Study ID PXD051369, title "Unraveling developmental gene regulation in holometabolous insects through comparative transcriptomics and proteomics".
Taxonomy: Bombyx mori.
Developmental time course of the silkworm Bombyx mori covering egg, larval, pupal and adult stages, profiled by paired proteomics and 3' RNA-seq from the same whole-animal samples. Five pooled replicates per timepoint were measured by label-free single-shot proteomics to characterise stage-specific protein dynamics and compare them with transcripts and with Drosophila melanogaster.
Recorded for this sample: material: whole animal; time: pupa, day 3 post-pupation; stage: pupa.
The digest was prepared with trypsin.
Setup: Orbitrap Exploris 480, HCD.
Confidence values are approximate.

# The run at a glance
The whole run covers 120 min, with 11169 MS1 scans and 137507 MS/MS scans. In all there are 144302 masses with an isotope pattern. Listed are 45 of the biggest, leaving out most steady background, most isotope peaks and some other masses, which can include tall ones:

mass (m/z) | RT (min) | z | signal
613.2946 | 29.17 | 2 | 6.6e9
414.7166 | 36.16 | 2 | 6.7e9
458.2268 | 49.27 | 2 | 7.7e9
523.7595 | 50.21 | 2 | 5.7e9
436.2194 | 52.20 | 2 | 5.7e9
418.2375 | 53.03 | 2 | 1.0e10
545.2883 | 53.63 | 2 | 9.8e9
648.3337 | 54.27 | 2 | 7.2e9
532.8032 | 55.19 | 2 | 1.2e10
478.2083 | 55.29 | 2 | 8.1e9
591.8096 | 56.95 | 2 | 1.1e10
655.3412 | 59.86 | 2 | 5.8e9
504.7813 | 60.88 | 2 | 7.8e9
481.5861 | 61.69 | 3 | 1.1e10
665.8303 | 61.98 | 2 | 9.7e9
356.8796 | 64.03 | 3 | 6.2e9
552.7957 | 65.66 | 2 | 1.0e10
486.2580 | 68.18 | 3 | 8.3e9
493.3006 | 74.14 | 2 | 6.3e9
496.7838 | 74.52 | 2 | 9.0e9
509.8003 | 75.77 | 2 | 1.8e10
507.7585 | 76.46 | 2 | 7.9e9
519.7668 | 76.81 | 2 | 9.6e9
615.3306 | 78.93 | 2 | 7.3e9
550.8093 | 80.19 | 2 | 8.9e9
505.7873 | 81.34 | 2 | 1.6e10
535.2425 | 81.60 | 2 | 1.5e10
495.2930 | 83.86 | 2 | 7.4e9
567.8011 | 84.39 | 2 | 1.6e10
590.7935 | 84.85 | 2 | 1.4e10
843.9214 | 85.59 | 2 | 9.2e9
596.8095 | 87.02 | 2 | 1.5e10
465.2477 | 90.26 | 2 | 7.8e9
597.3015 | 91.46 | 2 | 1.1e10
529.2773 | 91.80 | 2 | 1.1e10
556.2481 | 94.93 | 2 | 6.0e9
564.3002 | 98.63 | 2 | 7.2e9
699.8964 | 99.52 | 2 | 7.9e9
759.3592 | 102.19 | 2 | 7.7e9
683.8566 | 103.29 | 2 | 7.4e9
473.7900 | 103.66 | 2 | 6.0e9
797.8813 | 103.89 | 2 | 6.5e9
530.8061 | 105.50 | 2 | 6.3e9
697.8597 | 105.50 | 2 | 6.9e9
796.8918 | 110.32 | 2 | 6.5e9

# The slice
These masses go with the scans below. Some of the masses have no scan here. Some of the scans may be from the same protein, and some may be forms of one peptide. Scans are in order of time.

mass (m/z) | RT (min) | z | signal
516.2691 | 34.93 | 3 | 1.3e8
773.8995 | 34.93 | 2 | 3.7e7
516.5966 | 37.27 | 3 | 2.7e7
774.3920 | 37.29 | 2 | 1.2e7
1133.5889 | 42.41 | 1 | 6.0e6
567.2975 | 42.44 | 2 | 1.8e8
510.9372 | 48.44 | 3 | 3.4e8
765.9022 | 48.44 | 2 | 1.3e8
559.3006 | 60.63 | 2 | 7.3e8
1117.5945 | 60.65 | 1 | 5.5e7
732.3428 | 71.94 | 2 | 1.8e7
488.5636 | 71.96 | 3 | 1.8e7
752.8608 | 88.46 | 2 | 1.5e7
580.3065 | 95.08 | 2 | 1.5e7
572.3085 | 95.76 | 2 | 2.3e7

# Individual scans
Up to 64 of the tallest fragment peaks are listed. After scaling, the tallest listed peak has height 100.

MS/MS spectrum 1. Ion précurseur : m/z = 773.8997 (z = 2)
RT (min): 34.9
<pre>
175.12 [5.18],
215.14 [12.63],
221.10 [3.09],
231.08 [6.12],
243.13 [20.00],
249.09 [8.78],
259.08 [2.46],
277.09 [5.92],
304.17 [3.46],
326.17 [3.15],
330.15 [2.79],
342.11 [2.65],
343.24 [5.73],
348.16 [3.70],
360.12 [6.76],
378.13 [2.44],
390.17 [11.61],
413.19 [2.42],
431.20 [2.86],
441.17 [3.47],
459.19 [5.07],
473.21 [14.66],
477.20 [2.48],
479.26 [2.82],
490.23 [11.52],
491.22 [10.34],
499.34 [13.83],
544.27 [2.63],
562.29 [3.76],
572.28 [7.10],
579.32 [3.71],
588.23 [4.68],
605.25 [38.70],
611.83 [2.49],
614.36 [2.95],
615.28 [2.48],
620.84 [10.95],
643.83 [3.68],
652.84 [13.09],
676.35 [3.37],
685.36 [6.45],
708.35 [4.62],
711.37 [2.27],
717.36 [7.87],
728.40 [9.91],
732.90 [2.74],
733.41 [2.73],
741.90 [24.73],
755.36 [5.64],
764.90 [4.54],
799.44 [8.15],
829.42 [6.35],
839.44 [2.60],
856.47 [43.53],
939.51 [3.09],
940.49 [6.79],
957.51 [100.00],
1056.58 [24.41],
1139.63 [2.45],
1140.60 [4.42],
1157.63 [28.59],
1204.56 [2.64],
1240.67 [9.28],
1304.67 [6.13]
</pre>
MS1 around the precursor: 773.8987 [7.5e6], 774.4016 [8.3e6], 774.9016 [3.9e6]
Candidates, best first:
* IEM[+15.9949]TVTGANDRPVK (0.99)
Protein: Peptidyl-prolyl cis-trans isomerase (733019, Q1HPL6)
Assigned peaks:
<pre>
175.12 [5.18] <unknown>,
215.14 [12.63] <a2>,
221.10 [3.09] <int. M[+15.9949]T-CO>,
231.08 [6.12] <int. M[+15.9949]T-H2O>,
243.13 [20.00] <b2>,
249.09 [8.78] <int. M[+15.9949]T>,
259.08 [2.46] <int. EM[+15.9949]-H2O>,
277.09 [5.92] <int. EM[+15.9949]>,
304.17 [3.46] <unknown>,
326.17 [3.15] <b3-CH4SO>,
330.15 [2.79] <int. M[+15.9949]TV-H2O>,
342.11 [2.65] <unknown>,
343.24 [5.73] <y3>,
348.16 [3.70] <int. M[+15.9949]TV>,
360.12 [6.76] <int. EM[+15.9949]T-H2O>,
378.13 [2.44] <int. EM[+15.9949]T>,
390.17 [11.61] <b3>,
413.19 [2.42] <unknown>,
431.20 [2.86] <unknown>,
441.17 [3.47] <unknown>,
459.19 [5.07] <unknown>,
473.21 [14.66] <b4-H2O>,
477.20 [2.48] <int. EM[+15.9949]TV>,
479.26 [2.82] <y9^2+>,
490.23 [11.52] <unknown>,
491.22 [10.34] <b4>,
499.34 [13.83] <y4>,
544.27 [2.63] <unknown>,
562.29 [3.76] <unknown>,
572.28 [7.10] <b5-H2O>,
579.32 [3.71] <y11^2+>,
588.23 [4.68] <unknown>,
605.25 [38.70] <unknown>,
611.83 [2.49] <unknown>,
614.36 [2.95] <y5>,
615.28 [2.48] <unknown>,
620.84 [10.95] <y12-CH4SO^2+>,
643.83 [3.68] <y12-H2O^2+>,
652.84 [13.09] <y12^2+>,
676.35 [3.37] <unknown>,
685.36 [6.45] <y13-CH4SO^2+>,
708.35 [4.62] <y13-H2O^2+>,
711.37 [2.27] <unknown>,
717.36 [7.87] <y13^2+>,
728.40 [9.91] <y6>,
732.90 [2.74] <unknown>,
733.41 [2.73] <unknown>,
741.90 [24.73] <p-CH4SO^2+>,
755.36 [5.64] <unknown>,
764.90 [4.54] <p-H2O^2+>,
799.44 [8.15] <y7>,
829.42 [6.35] <unknown>,
839.44 [2.60] <y8-NH3>,
856.47 [43.53] <y8>,
939.51 [3.09] <y9-H2O>,
940.49 [6.79] <y9-NH3>,
957.51 [100.00] <y9>,
1056.58 [24.41] <y10>,
1139.63 [2.45] <y11-H2O>,
1140.60 [4.42] <y11-NH3>,
1157.63 [28.59] <y11>,
1204.56 [2.64] <b11>,
1240.67 [9.28] <y12-CH4SO>,
1304.67 [6.13] <y12>
</pre>

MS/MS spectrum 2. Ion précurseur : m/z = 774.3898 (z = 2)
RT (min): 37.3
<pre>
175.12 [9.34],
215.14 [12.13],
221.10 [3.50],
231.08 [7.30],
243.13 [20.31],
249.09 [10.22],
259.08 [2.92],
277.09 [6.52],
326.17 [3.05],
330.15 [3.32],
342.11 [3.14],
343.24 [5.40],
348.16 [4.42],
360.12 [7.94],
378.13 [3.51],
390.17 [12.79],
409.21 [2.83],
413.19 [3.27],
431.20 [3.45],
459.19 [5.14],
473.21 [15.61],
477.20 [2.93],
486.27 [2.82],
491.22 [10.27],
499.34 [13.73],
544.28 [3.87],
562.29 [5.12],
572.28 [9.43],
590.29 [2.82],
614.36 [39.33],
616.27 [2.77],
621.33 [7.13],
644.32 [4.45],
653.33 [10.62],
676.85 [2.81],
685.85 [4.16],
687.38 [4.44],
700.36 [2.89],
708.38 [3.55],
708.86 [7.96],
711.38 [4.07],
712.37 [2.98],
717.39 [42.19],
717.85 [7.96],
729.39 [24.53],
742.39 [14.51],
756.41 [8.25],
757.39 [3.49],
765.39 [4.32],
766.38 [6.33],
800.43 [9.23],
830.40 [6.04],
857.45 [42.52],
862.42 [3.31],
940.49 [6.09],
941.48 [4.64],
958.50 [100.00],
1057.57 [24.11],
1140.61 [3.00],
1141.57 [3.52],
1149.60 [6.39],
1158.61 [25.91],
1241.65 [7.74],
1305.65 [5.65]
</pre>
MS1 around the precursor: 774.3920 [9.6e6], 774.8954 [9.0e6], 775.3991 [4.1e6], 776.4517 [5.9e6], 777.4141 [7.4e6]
Against scan 1, this peptide measures about 0.98 Da heavier. Shared peaks include that scan's b2, b3, b4, y3, y4 and y5. Shifted by that mass: that scan's y6 to 729.39, y7 to 800.43, y8 to 857.45, y9 to 958.50, y10 to 1057.57.
Candidates, best first:
* IEM[+15.9949]TVTGAN[+0.9840]DRPVK (0.99)
Protein: Peptidyl-prolyl cis-trans isomerase (733019, Q1HPL6)
Assigned peaks:
<pre>
175.12 [9.34] <unknown>,
215.14 [12.13] <a2>,
221.10 [3.50] <int. M[+15.9949]T-CO>,
231.08 [7.30] <int. M[+15.9949]T-H2O>,
243.13 [20.31] <b2>,
249.09 [10.22] <int. M[+15.9949]T>,
259.08 [2.92] <int. EM[+15.9949]-H2O>,
277.09 [6.52] <int. EM[+15.9949]>,
326.17 [3.05] <b3-CH4SO>,
330.15 [3.32] <int. M[+15.9949]TV-H2O>,
342.11 [3.14] <unknown>,
343.24 [5.40] <y3>,
348.16 [4.42] <int. M[+15.9949]TV>,
360.12 [7.94] <int. EM[+15.9949]T-H2O>,
378.13 [3.51] <int. EM[+15.9949]T>,
390.17 [12.79] <b3>,
409.21 [2.83] <unknown>,
413.19 [3.27] <unknown>,
431.20 [3.45] <unknown>,
459.19 [5.14] <unknown>,
473.21 [15.61] <b4-H2O>,
477.20 [2.93] <int. EM[+15.9949]TV>,
486.27 [2.82] <unknown>,
491.22 [10.27] <b4>,
499.34 [13.73] <y4>,
544.28 [3.87] <unknown>,
562.29 [5.12] <a5>,
572.28 [9.43] <b5-H2O>,
590.29 [2.82] <b5>,
614.36 [39.33] <y5>,
616.27 [2.77] <unknown>,
621.33 [7.13] <y12-CH4SO^2+>,
644.32 [4.45] <y12-H2O^2+>,
653.33 [10.62] <y12^2+>,
676.85 [2.81] <unknown>,
685.85 [4.16] <y13-CH4SO^2+>,
687.38 [4.44] <unknown>,
700.36 [2.89] <unknown>,
708.38 [3.55] <unknown>,
708.86 [7.96] <unknown>,
711.38 [4.07] <y6-H2O>,
712.37 [2.98] <y6-NH3>,
717.39 [42.19] <unknown>,
717.85 [7.96] <y13^2+>,
729.39 [24.53] <y6>,
742.39 [14.51] <p-CH4SO^2+>,
756.41 [8.25] <unknown>,
757.39 [3.49] <unknown>,
765.39 [4.32] <p-H2O^2+>,
766.38 [6.33] <unknown>,
800.43 [9.23] <y7>,
830.40 [6.04] <unknown>,
857.45 [42.52] <y8>,
862.42 [3.31] <unknown>,
940.49 [6.09] <y9-H2O>,
941.48 [4.64] <unknown>,
958.50 [100.00] <y9>,
1057.57 [24.11] <y10>,
1140.61 [3.00] <y11-H2O>,
1141.57 [3.52] <unknown>,
1149.60 [6.39] <unknown>,
1158.61 [25.91] <y11>,
1241.65 [7.74] <y12-CH4SO>,
1305.65 [5.65] <y12>
</pre>

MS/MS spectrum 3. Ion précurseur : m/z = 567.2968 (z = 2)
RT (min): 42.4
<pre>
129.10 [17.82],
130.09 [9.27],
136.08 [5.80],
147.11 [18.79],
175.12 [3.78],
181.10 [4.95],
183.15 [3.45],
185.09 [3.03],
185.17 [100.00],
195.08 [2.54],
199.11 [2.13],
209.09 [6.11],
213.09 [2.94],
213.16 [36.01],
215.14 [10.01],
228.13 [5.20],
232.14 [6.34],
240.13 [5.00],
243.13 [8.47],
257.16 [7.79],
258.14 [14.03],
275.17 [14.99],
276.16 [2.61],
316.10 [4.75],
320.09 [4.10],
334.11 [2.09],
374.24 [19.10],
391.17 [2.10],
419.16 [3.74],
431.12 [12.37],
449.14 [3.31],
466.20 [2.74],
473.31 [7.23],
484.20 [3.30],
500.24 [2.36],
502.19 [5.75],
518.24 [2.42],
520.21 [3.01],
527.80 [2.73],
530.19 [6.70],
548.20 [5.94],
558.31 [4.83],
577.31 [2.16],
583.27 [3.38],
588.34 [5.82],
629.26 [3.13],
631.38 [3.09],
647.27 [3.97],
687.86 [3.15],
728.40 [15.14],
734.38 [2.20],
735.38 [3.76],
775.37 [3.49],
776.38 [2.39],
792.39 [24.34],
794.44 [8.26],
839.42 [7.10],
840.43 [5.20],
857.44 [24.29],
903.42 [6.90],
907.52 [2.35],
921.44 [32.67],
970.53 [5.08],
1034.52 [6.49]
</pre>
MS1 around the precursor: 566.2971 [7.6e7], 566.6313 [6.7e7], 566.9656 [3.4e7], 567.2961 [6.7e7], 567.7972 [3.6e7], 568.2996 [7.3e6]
Candidates, best first:
* VLEGM[+15.9949]DVVQK (0.99)
Protein: Peptidyl-prolyl cis-trans isomerase (733019, Q1HPL6)
Assigned peaks:
<pre>
129.10 [17.82] <y1-H2O>,
130.09 [9.27] <y1-NH3>,
136.08 [5.80] <unknown>,
147.11 [18.79] <y1>,
175.12 [3.78] <unknown>,
181.10 [4.95] <unknown>,
183.15 [3.45] <unknown>,
185.09 [3.03] <unknown>,
185.17 [100.00] <a2>,
195.08 [2.54] <unknown>,
199.11 [2.13] <unknown>,
209.09 [6.11] <unknown>,
213.09 [2.94] <unknown>,
213.16 [36.01] <b2>,
215.14 [10.01] <int. LE-CO>,
228.13 [5.20] <int. VQ>,
232.14 [6.34] <unknown>,
240.13 [5.00] <unknown>,
243.13 [8.47] <int. LE>,
257.16 [7.79] <y2-H2O>,
258.14 [14.03] <y2-NH3>,
275.17 [14.99] <y2>,
276.16 [2.61] <unknown>,
316.10 [4.75] <int. EGM[+15.9949]-H2O>,
320.09 [4.10] <int. GM[+15.9949]D>,
334.11 [2.09] <int. EGM[+15.9949]>,
374.24 [19.10] <y3>,
391.17 [2.10] <unknown>,
419.16 [3.74] <int. GM[+15.9949]DV>,
431.12 [12.37] <unknown>,
449.14 [3.31] <int. EGM[+15.9949]D>,
466.20 [2.74] <unknown>,
473.31 [7.23] <y4>,
484.20 [3.30] <unknown>,
500.24 [2.36] <unknown>,
502.19 [5.75] <unknown>,
518.24 [2.42] <unknown>,
520.21 [3.01] <unknown>,
527.80 [2.73] <unknown>,
530.19 [6.70] <unknown>,
548.20 [5.94] <unknown>,
558.31 [4.83] <unknown>,
577.31 [2.16] <unknown>,
583.27 [3.38] <unknown>,
588.34 [5.82] <y5>,
629.26 [3.13] <unknown>,
631.38 [3.09] <unknown>,
647.27 [3.97] <unknown>,
687.86 [3.15] <unknown>,
728.40 [15.14] <y7-CH4SO>,
734.38 [2.20] <unknown>,
735.38 [3.76] <y6>,
775.37 [3.49] <y7-NH3>,
776.38 [2.39] <unknown>,
792.39 [24.34] <y7>,
794.44 [8.26] <unknown>,
839.42 [7.10] <unknown>,
840.43 [5.20] <unknown>,
857.44 [24.29] <y8-CH4SO>,
903.42 [6.90] <y8-H2O>,
907.52 [2.35] <unknown>,
921.44 [32.67] <y8>,
970.53 [5.08] <y9-CH4SO>,
1034.52 [6.49] <y9>
</pre>

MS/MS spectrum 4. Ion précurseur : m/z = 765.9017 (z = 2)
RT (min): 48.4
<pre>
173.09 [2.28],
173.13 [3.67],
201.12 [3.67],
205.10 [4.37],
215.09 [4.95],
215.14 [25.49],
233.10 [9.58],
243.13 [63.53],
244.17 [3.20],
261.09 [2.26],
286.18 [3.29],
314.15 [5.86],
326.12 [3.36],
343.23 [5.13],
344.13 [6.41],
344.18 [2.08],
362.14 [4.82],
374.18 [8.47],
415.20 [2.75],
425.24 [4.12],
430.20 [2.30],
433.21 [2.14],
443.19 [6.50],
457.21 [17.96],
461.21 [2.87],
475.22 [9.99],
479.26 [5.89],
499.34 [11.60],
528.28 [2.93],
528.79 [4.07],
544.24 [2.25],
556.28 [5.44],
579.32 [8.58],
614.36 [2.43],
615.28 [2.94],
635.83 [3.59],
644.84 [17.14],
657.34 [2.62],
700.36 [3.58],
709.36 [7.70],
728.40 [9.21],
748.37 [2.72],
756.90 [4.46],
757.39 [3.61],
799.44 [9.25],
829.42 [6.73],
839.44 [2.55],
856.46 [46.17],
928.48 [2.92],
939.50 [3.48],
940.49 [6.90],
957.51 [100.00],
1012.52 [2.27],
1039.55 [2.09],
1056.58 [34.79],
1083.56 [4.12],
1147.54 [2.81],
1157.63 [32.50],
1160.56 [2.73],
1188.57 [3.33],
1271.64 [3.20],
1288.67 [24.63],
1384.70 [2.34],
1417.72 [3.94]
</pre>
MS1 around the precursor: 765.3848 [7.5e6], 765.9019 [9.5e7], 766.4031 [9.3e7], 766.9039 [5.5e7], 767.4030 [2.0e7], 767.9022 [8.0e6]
Relative to scan 1, this peptide measures about 16.00 Da lighter. The peaks in common include that scan's y5, y7, y8, y9, y9^2+, y10, y11 and y11^2+. Moved by the same mass, divided by the ion's charge: scan 1's b3 to 374.18, b4 to 475.22, b11 to 1188.57, y12 to 1288.67, y12^2+ to 644.84.
Candidates, best first:
* IEMTVTGANDRPVK (0.99)
Protein: Peptidyl-prolyl cis-trans isomerase (733019, Q1HPL6)
Assigned peaks:
<pre>
173.09 [2.28] <unknown>,
173.13 [3.67] <int. TV-CO>,
201.12 [3.67] <int. TV>,
205.10 [4.37] <int. MT-CO>,
215.09 [4.95] <int. MT-H2O>,
215.14 [25.49] <a2>,
233.10 [9.58] <int. MT>,
243.13 [63.53] <b2>,
244.17 [3.20] <unknown>,
261.09 [2.26] <int. EM>,
286.18 [3.29] <unknown>,
314.15 [5.86] <unknown>,
326.12 [3.36] <unknown>,
343.23 [5.13] <y3>,
344.13 [6.41] <int. EMT-H2O>,
344.18 [2.08] <unknown>,
362.14 [4.82] <int. EMT>,
374.18 [8.47] <b3>,
415.20 [2.75] <unknown>,
425.24 [4.12] <unknown>,
430.20 [2.30] <unknown>,
433.21 [2.14] <int. MTVT>,
443.19 [6.50] <unknown>,
457.21 [17.96] <b4-H2O>,
461.21 [2.87] <int. EMTV>,
475.22 [9.99] <b4>,
479.26 [5.89] <y9^2+>,
499.34 [11.60] <y4>,
528.28 [2.93] <unknown>,
528.79 [4.07] <y10^2+>,
544.24 [2.25] <unknown>,
556.28 [5.44] <b5-H2O>,
579.32 [8.58] <y11^2+>,
614.36 [2.43] <y5>,
615.28 [2.94] <unknown>,
635.83 [3.59] <y12-H2O^2+>,
644.84 [17.14] <y12^2+>,
657.34 [2.62] <unknown>,
700.36 [3.58] <y13-H2O^2+>,
709.36 [7.70] <y13^2+>,
728.40 [9.21] <unknown>,
748.37 [2.72] <unknown>,
756.90 [4.46] <p-H2O^2+>,
757.39 [3.61] <p-NH3^2+>,
799.44 [9.25] <y7>,
829.42 [6.73] <unknown>,
839.44 [2.55] <y8-NH3>,
856.46 [46.17] <y8>,
928.48 [2.92] <unknown>,
939.50 [3.48] <y9-H2O>,
940.49 [6.90] <y9-NH3>,
957.51 [100.00] <y9>,
1012.52 [2.27] <unknown>,
1039.55 [2.09] <y10-NH3>,
1056.58 [34.79] <y10>,
1083.56 [4.12] <unknown>,
1147.54 [2.81] <unknown>,
1157.63 [32.50] <y11>,
1160.56 [2.73] <unknown>,
1188.57 [3.33] <b11>,
1271.64 [3.20] <y12-NH3>,
1288.67 [24.63] <y12>,
1384.70 [2.34] <b13>,
1417.72 [3.94] <y13>
</pre>

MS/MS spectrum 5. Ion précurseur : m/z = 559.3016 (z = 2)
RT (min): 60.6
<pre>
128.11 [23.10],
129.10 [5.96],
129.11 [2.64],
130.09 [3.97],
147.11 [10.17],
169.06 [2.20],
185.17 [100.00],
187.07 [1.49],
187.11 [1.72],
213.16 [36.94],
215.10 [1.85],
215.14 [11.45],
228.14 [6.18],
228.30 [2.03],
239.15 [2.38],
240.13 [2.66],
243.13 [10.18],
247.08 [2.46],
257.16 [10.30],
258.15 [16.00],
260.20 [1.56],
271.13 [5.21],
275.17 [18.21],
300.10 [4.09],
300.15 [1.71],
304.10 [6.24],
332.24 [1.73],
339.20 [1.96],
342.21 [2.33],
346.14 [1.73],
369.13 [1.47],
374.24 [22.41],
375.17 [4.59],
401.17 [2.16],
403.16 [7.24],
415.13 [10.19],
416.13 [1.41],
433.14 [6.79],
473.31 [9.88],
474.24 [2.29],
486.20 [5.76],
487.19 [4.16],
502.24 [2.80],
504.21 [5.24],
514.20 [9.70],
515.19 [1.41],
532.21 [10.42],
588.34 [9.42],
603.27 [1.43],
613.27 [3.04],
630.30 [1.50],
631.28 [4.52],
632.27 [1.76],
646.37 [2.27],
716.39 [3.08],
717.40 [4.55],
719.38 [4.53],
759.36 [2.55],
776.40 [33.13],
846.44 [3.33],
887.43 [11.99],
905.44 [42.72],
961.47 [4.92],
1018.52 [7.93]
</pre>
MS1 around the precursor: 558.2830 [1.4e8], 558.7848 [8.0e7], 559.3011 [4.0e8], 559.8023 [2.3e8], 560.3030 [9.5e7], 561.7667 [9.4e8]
Compared with scan 3, this peptide measures about 15.99 Da lighter. Shared peaks include scan 3's b2, y1, y2, y3, y4 and y5. Shifted by that mass: scan 3's y6 to 719.38, y7 to 776.40, y8 to 905.44, y9 to 1018.52.
Candidates, best first:
* VLEGMDVVQK (0.99)
Protein: Peptidyl-prolyl cis-trans isomerase (733019, Q1HPL6)
Assigned peaks:
<pre>
128.11 [23.10] <unknown>,
129.10 [5.96] <unknown>,
129.11 [2.64] <unknown>,
130.09 [3.97] <y1-NH3>,
147.11 [10.17] <y1>,
169.06 [2.20] <int. EG-H2O>,
185.17 [100.00] <a2>,
187.07 [1.49] <int. EG>,
187.11 [1.72] <int. DV-CO>,
213.16 [36.94] <b2>,
215.10 [1.85] <int. DV>,
215.14 [11.45] <int. LE-CO>,
228.14 [6.18] <int. VQ>,
228.30 [2.03] <unknown>,
239.15 [2.38] <unknown>,
240.13 [2.66] <unknown>,
243.13 [10.18] <int. LE>,
247.08 [2.46] <int. MD>,
257.16 [10.30] <y2-H2O>,
258.15 [16.00] <y2-NH3>,
260.20 [1.56] <unknown>,
271.13 [5.21] <unknown>,
275.17 [18.21] <y2>,
300.10 [4.09] <unknown>,
300.15 [1.71] <unknown>,
304.10 [6.24] <int. GMD>,
332.24 [1.73] <unknown>,
339.20 [1.96] <unknown>,
342.21 [2.33] <b3>,
346.14 [1.73] <int. MDV>,
369.13 [1.47] <unknown>,
374.24 [22.41] <y3>,
375.17 [4.59] <unknown>,
401.17 [2.16] <unknown>,
403.16 [7.24] <int. GMDV>,
415.13 [10.19] <unknown>,
416.13 [1.41] <unknown>,
433.14 [6.79] <int. EGMD>,
473.31 [9.88] <y4>,
474.24 [2.29] <unknown>,
486.20 [5.76] <unknown>,
487.19 [4.16] <unknown>,
502.24 [2.80] <unknown>,
504.21 [5.24] <unknown>,
514.20 [9.70] <unknown>,
515.19 [1.41] <unknown>,
532.21 [10.42] <unknown>,
588.34 [9.42] <y5>,
603.27 [1.43] <unknown>,
613.27 [3.04] <unknown>,
630.30 [1.50] <unknown>,
631.28 [4.52] <unknown>,
632.27 [1.76] <unknown>,
646.37 [2.27] <unknown>,
716.39 [3.08] <unknown>,
717.40 [4.55] <unknown>,
719.38 [4.53] <y6>,
759.36 [2.55] <unknown>,
776.40 [33.13] <y7>,
846.44 [3.33] <unknown>,
887.43 [11.99] <y8-H2O>,
905.44 [42.72] <y8>,
961.47 [4.92] <unknown>,
1018.52 [7.93] <y9>
</pre>

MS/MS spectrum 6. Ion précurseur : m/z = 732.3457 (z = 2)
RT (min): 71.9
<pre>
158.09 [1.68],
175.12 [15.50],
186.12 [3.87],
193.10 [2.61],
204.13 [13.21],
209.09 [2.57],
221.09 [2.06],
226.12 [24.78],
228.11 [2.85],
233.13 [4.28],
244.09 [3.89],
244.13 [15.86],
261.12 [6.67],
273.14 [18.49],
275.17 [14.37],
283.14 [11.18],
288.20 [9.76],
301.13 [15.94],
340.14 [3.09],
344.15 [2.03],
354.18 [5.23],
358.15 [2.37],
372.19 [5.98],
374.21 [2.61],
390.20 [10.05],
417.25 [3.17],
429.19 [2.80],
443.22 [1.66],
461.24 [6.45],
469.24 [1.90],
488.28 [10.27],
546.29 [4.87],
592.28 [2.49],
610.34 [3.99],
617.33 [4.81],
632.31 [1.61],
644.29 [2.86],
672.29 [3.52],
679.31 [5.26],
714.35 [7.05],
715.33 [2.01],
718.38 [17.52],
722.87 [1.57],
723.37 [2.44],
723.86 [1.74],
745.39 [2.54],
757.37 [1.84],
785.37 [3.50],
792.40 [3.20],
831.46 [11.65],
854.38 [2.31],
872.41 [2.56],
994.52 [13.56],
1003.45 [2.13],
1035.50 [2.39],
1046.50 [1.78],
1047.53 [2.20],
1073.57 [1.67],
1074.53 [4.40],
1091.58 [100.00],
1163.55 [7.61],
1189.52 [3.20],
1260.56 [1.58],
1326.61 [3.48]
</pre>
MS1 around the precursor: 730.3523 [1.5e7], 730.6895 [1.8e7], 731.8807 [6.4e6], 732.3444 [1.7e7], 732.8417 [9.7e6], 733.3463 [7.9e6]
Candidates, best first:
* HYGAGWLSMAN[+0.9840]AGK (0.90)
Protein: Peptidyl-prolyl cis-trans isomerase (733019, Q1HPL6)
Assigned peaks:
<pre>
158.09 [1.68] <unknown>,
175.12 [15.50] <unknown>,
186.12 [3.87] <y2-H2O>,
193.10 [2.61] <unknown>,
204.13 [13.21] <y2>,
209.09 [2.57] <unknown>,
221.09 [2.06] <unknown>,
226.12 [24.78] <unknown>,
228.11 [2.85] <unknown>,
233.13 [4.28] <unknown>,
244.09 [3.89] <int. N[+0.9840]AG>,
244.13 [15.86] <unknown>,
261.12 [6.67] <unknown>,
273.14 [18.49] <a2>,
275.17 [14.37] <y3>,
283.14 [11.18] <unknown>,
288.20 [9.76] <unknown>,
301.13 [15.94] <b2>,
340.14 [3.09] <b3-H2O>,
344.15 [2.03] <unknown>,
354.18 [5.23] <unknown>,
358.15 [2.37] <b3>,
372.19 [5.98] <y4-H2O>,
374.21 [2.61] <unknown>,
390.20 [10.05] <y4>,
417.25 [3.17] <unknown>,
429.19 [2.80] <b4>,
443.22 [1.66] <unknown>,
461.24 [6.45] <y5>,
469.24 [1.90] <unknown>,
488.28 [10.27] <unknown>,
546.29 [4.87] <unknown>,
592.28 [2.49] <y6>,
610.34 [3.99] <unknown>,
617.33 [4.81] <unknown>,
632.31 [1.61] <unknown>,
644.29 [2.86] <a6>,
672.29 [3.52] <b6>,
679.31 [5.26] <y7>,
714.35 [7.05] <unknown>,
715.33 [2.01] <unknown>,
718.38 [17.52] <unknown>,
722.87 [1.57] <unknown>,
723.37 [2.44] <unknown>,
723.86 [1.74] <unknown>,
745.39 [2.54] <unknown>,
757.37 [1.84] <unknown>,
785.37 [3.50] <b7>,
792.40 [3.20] <y8>,
831.46 [11.65] <unknown>,
854.38 [2.31] <unknown>,
872.41 [2.56] <b8>,
994.52 [13.56] <unknown>,
1003.45 [2.13] <b9>,
1035.50 [2.39] <y10>,
1046.50 [1.78] <unknown>,
1047.53 [2.20] <unknown>,
1073.57 [1.67] <unknown>,
1074.53 [4.40] <unknown>,
1091.58 [100.00] <unknown>,
1163.55 [7.61] <y12>,
1189.52 [3.20] <b11>,
1260.56 [1.58] <b12>,
1326.61 [3.48] <y13>
</pre>

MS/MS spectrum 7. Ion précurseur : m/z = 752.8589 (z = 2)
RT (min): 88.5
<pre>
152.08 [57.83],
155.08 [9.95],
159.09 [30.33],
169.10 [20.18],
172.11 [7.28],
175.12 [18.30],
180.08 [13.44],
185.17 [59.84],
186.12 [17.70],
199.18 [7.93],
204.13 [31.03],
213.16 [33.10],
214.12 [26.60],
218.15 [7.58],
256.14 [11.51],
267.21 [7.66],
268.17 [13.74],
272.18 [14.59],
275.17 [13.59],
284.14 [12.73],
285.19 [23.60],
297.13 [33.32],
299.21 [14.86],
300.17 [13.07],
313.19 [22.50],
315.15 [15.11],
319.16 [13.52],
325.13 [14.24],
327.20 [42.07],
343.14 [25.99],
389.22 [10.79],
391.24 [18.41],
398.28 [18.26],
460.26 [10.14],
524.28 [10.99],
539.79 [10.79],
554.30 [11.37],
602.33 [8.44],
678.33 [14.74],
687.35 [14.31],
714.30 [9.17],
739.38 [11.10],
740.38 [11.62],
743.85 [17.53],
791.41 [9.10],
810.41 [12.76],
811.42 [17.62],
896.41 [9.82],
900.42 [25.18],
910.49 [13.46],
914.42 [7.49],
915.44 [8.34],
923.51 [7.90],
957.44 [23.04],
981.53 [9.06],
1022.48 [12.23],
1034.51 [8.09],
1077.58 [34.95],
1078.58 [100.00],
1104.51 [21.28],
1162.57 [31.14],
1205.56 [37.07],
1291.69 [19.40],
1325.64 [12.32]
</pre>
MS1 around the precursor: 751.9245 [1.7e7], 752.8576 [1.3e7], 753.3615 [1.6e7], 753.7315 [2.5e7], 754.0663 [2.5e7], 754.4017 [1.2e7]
Candidates, best first:
* [+42.0106]-HYGAGWLSMANAGK (0.85)
* other (0.15)
Protein: Peptidyl-prolyl cis-trans isomerase (733019, Q1HPL6)
Assigned peaks:
<pre>
152.08 [57.83] <a1>,
155.08 [9.95] <unknown>,
159.09 [30.33] <immonium W>,
169.10 [20.18] <unknown>,
172.11 [7.28] <unknown>,
175.12 [18.30] <unknown>,
180.08 [13.44] <b1>,
185.17 [59.84] <unknown>,
186.12 [17.70] <y2-H2O>,
199.18 [7.93] <unknown>,
204.13 [31.03] <y2>,
213.16 [33.10] <unknown>,
214.12 [26.60] <unknown>,
218.15 [7.58] <unknown>,
256.14 [11.51] <unknown>,
267.21 [7.66] <unknown>,
268.17 [13.74] <unknown>,
272.18 [14.59] <unknown>,
275.17 [13.59] <y3>,
284.14 [12.73] <unknown>,
285.19 [23.60] <unknown>,
297.13 [33.32] <unknown>,
299.21 [14.86] <unknown>,
300.17 [13.07] <unknown>,
313.19 [22.50] <unknown>,
315.15 [15.11] <a2>,
319.16 [13.52] <unknown>,
325.13 [14.24] <b2-H2O>,
327.20 [42.07] <unknown>,
343.14 [25.99] <b2>,
389.22 [10.79] <y4>,
391.24 [18.41] <unknown>,
398.28 [18.26] <unknown>,
460.26 [10.14] <y5>,
524.28 [10.99] <unknown>,
539.79 [10.79] <unknown>,
554.30 [11.37] <unknown>,
602.33 [8.44] <unknown>,
678.33 [14.74] <y7>,
687.35 [14.31] <unknown>,
714.30 [9.17] <b6>,
739.38 [11.10] <unknown>,
740.38 [11.62] <unknown>,
743.85 [17.53] <p-H2O^2+>,
791.41 [9.10] <y8>,
810.41 [12.76] <unknown>,
811.42 [17.62] <unknown>,
896.41 [9.82] <b8-H2O>,
900.42 [25.18] <unknown>,
910.49 [13.46] <unknown>,
914.42 [7.49] <b8>,
915.44 [8.34] <unknown>,
923.51 [7.90] <unknown>,
957.44 [23.04] <unknown>,
981.53 [9.06] <unknown>,
1022.48 [12.23] <unknown>,
1034.51 [8.09] <y10>,
1077.58 [34.95] <unknown>,
1078.58 [100.00] <unknown>,
1104.51 [21.28] <unknown>,
1162.57 [31.14] <y12>,
1205.56 [37.07] <unknown>,
1291.69 [19.40] <unknown>,
1325.64 [12.32] <y13>
</pre>

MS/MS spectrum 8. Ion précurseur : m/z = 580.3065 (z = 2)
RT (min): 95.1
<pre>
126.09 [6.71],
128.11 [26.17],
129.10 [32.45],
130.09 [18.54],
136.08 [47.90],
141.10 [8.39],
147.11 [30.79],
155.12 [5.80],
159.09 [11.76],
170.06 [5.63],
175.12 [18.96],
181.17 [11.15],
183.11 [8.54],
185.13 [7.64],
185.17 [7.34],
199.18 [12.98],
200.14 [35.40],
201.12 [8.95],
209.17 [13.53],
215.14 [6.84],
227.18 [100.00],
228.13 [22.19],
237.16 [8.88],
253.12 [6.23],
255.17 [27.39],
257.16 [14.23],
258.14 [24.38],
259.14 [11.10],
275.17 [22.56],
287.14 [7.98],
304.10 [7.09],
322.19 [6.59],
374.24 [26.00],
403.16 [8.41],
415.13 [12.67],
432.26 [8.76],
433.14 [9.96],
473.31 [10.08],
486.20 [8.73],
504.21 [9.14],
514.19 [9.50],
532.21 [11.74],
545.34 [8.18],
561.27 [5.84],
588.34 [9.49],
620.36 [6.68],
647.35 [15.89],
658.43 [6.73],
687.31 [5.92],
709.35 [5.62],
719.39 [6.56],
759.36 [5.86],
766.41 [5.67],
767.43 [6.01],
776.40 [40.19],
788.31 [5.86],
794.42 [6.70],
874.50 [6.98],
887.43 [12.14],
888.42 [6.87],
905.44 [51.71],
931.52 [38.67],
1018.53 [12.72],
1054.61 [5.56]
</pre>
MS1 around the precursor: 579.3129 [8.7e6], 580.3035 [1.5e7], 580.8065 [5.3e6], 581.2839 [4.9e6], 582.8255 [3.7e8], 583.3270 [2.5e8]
Against scan 5, the neutral mass is about 42.01 Da heavier. The peaks in common include scan 5's y1, y2, y3, y4, y5, y7, y8 and y9. Moved by the same mass: scan 5's b2 to 255.17.
Candidates, best first:
* [+42.0106]-VLEGMDVVQK (0.80)
* other (0.20)
Protein: Peptidyl-prolyl cis-trans isomerase (733019, Q1HPL6), if the peptide is right
Assigned peaks:
<pre>
126.09 [6.71] <unknown>,
128.11 [26.17] <unknown>,
129.10 [32.45] <y1-H2O>,
130.09 [18.54] <y1-NH3>,
136.08 [47.90] <unknown>,
141.10 [8.39] <unknown>,
147.11 [30.79] <y1>,
155.12 [5.80] <unknown>,
159.09 [11.76] <unknown>,
170.06 [5.63] <unknown>,
175.12 [18.96] <unknown>,
181.17 [11.15] <unknown>,
183.11 [8.54] <unknown>,
185.13 [7.64] <unknown>,
185.17 [7.34] <unknown>,
199.18 [12.98] <unknown>,
200.14 [35.40] <int. VQ-CO>,
201.12 [8.95] <unknown>,
209.17 [13.53] <unknown>,
215.14 [6.84] <unknown>,
227.18 [100.00] <a2>,
228.13 [22.19] <int. VQ>,
237.16 [8.88] <b2-H2O>,
253.12 [6.23] <unknown>,
255.17 [27.39] <b2>,
257.16 [14.23] <y2-H2O>,
258.14 [24.38] <y2-NH3>,
259.14 [11.10] <unknown>,
275.17 [22.56] <y2>,
287.14 [7.98] <unknown>,
304.10 [7.09] <int. GMD>,
322.19 [6.59] <unknown>,
374.24 [26.00] <y3>,
403.16 [8.41] <int. GMDV>,
415.13 [12.67] <unknown>,
432.26 [8.76] <unknown>,
433.14 [9.96] <int. EGMD>,
473.31 [10.08] <y4>,
486.20 [8.73] <unknown>,
504.21 [9.14] <unknown>,
514.19 [9.50] <unknown>,
532.21 [11.74] <unknown>,
545.34 [8.18] <unknown>,
561.27 [5.84] <unknown>,
588.34 [9.49] <y5>,
620.36 [6.68] <unknown>,
647.35 [15.89] <unknown>,
658.43 [6.73] <unknown>,
687.31 [5.92] <b6>,
709.35 [5.62] <unknown>,
719.39 [6.56] <unknown>,
759.36 [5.86] <unknown>,
766.41 [5.67] <unknown>,
767.43 [6.01] <unknown>,
776.40 [40.19] <y7>,
788.31 [5.86] <unknown>,
794.42 [6.70] <unknown>,
874.50 [6.98] <unknown>,
887.43 [12.14] <y8-H2O>,
888.42 [6.87] <y8-NH3>,
905.44 [51.71] <y8>,
931.52 [38.67] <unknown>,
1018.53 [12.72] <y9>,
1054.61 [5.56] <unknown>
</pre>

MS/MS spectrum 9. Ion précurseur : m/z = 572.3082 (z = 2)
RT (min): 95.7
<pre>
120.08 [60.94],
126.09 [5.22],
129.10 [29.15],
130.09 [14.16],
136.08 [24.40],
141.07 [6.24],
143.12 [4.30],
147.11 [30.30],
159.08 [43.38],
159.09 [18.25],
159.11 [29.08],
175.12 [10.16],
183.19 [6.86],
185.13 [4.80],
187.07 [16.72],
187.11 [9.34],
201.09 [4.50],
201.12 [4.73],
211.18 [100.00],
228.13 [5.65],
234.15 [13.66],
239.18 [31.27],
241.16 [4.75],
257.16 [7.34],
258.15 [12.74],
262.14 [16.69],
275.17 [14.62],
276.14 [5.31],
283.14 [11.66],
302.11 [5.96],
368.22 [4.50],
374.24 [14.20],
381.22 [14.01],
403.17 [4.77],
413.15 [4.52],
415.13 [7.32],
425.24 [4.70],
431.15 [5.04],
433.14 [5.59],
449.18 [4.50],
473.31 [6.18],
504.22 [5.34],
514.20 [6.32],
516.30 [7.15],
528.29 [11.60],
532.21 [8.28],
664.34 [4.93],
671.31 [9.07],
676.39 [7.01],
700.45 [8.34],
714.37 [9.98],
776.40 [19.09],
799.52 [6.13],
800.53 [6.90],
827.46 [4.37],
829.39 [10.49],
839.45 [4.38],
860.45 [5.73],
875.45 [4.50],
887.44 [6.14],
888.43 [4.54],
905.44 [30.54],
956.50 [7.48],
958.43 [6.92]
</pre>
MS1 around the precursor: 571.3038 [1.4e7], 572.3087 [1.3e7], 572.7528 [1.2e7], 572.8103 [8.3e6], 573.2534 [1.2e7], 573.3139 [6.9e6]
Compared with scan 5, this peptide measures about 26.01 Da heavier. Recurring here: that scan's y1, y2, y3, y4, y7 and y8. Shifted by that mass: that scan's b2 to 239.18, b3 to 368.22.
Candidates, best first:
* [+26.0157]-VLEGMDVVQK (0.85)
* other (0.15)
Protein: Peptidyl-prolyl cis-trans isomerase (733019, Q1HPL6)
Assigned peaks:
<pre>
120.08 [60.94] <unknown>,
126.09 [5.22] <b1>,
129.10 [29.15] <y1-H2O>,
130.09 [14.16] <y1-NH3>,
136.08 [24.40] <unknown>,
141.07 [6.24] <unknown>,
143.12 [4.30] <unknown>,
147.11 [30.30] <y1>,
159.08 [43.38] <unknown>,
159.09 [18.25] <unknown>,
159.11 [29.08] <unknown>,
175.12 [10.16] <unknown>,
183.19 [6.86] <unknown>,
185.13 [4.80] <unknown>,
187.07 [16.72] <unknown>,
187.11 [9.34] <unknown>,
201.09 [4.50] <unknown>,
201.12 [4.73] <unknown>,
211.18 [100.00] <a2>,
228.13 [5.65] <unknown>,
234.15 [13.66] <unknown>,
239.18 [31.27] <b2>,
241.16 [4.75] <unknown>,
257.16 [7.34] <y2-H2O>,
258.15 [12.74] <y2-NH3>,
262.14 [16.69] <unknown>,
275.17 [14.62] <y2>,
276.14 [5.31] <unknown>,
283.14 [11.66] <unknown>,
302.11 [5.96] <unknown>,
368.22 [4.50] <b3>,
374.24 [14.20] <y3>,
381.22 [14.01] <unknown>,
403.17 [4.77] <int. GMDV>,
413.15 [4.52] <unknown>,
415.13 [7.32] <unknown>,
425.24 [4.70] <b4>,
431.15 [5.04] <unknown>,
433.14 [5.59] <int. EGMD>,
449.18 [4.50] <unknown>,
473.31 [6.18] <y4>,
504.22 [5.34] <unknown>,
514.20 [6.32] <unknown>,
516.30 [7.15] <unknown>,
528.29 [11.60] <unknown>,
532.21 [8.28] <unknown>,
664.34 [4.93] <unknown>,
671.31 [9.07] <b6>,
676.39 [7.01] <unknown>,
700.45 [8.34] <unknown>,
714.37 [9.98] <unknown>,
776.40 [19.09] <y7>,
799.52 [6.13] <unknown>,
800.53 [6.90] <unknown>,
827.46 [4.37] <unknown>,
829.39 [10.49] <unknown>,
839.45 [4.38] <unknown>,
860.45 [5.73] <unknown>,
875.45 [4.50] <unknown>,
887.44 [6.14] <y8-H2O>,
888.43 [4.54] <unknown>,
905.44 [30.54] <y8>,
956.50 [7.48] <unknown>,
958.43 [6.92] <unknown>
</pre>

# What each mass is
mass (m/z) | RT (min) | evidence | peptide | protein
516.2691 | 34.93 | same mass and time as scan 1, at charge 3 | IEM[+15.9949]TVTGANDRPVK | Peptidyl-prolyl cis-trans isomerase (Q1HPL6)
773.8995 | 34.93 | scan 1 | IEM[+15.9949]TVTGANDRPVK | Peptidyl-prolyl cis-trans isomerase (Q1HPL6)
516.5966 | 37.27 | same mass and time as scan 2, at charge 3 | IEM[+15.9949]TVTGAN[+0.9840]DRPVK | Peptidyl-prolyl cis-trans isomerase (Q1HPL6)
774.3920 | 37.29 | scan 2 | IEM[+15.9949]TVTGAN[+0.9840]DRPVK | Peptidyl-prolyl cis-trans isomerase (Q1HPL6)
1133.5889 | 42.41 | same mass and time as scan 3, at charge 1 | VLEGM[+15.9949]DVVQK | Peptidyl-prolyl cis-trans isomerase (Q1HPL6)
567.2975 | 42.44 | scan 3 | VLEGM[+15.9949]DVVQK | Peptidyl-prolyl cis-trans isomerase (Q1HPL6)
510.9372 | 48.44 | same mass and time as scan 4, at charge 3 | IEMTVTGANDRPVK | Peptidyl-prolyl cis-trans isomerase (Q1HPL6)
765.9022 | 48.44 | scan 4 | IEMTVTGANDRPVK | Peptidyl-prolyl cis-trans isomerase (Q1HPL6)
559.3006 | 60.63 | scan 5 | VLEGMDVVQK | Peptidyl-prolyl cis-trans isomerase (Q1HPL6)
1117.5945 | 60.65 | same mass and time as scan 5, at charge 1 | VLEGMDVVQK | Peptidyl-prolyl cis-trans isomerase (Q1HPL6)
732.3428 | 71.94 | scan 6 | HYGAGWLSMAN[+0.9840]AGK | Peptidyl-prolyl cis-trans isomerase (Q1HPL6)
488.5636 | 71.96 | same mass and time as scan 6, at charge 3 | HYGAGWLSMAN[+0.9840]AGK | Peptidyl-prolyl cis-trans isomerase (Q1HPL6)
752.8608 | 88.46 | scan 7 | [+42.0106]-HYGAGWLSMANAGK | Peptidyl-prolyl cis-trans isomerase (Q1HPL6)
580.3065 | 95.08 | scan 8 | [+42.0106]-VLEGMDVVQK (uncertain) | Peptidyl-prolyl cis-trans isomerase (Q1HPL6), if the peptide is right
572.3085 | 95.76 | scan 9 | [+26.0157]-VLEGMDVVQK | Peptidyl-prolyl cis-trans isomerase (Q1HPL6)

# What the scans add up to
- Scans 1, 2, 3, 4, 5, 6, 7 and 9: 3 peptides of Peptidyl-prolyl cis-trans isomerase (733019, Q1HPL6). These scans cover residues 118-131 and 158-181 of its 205 residues. Scan 8 may belong here too.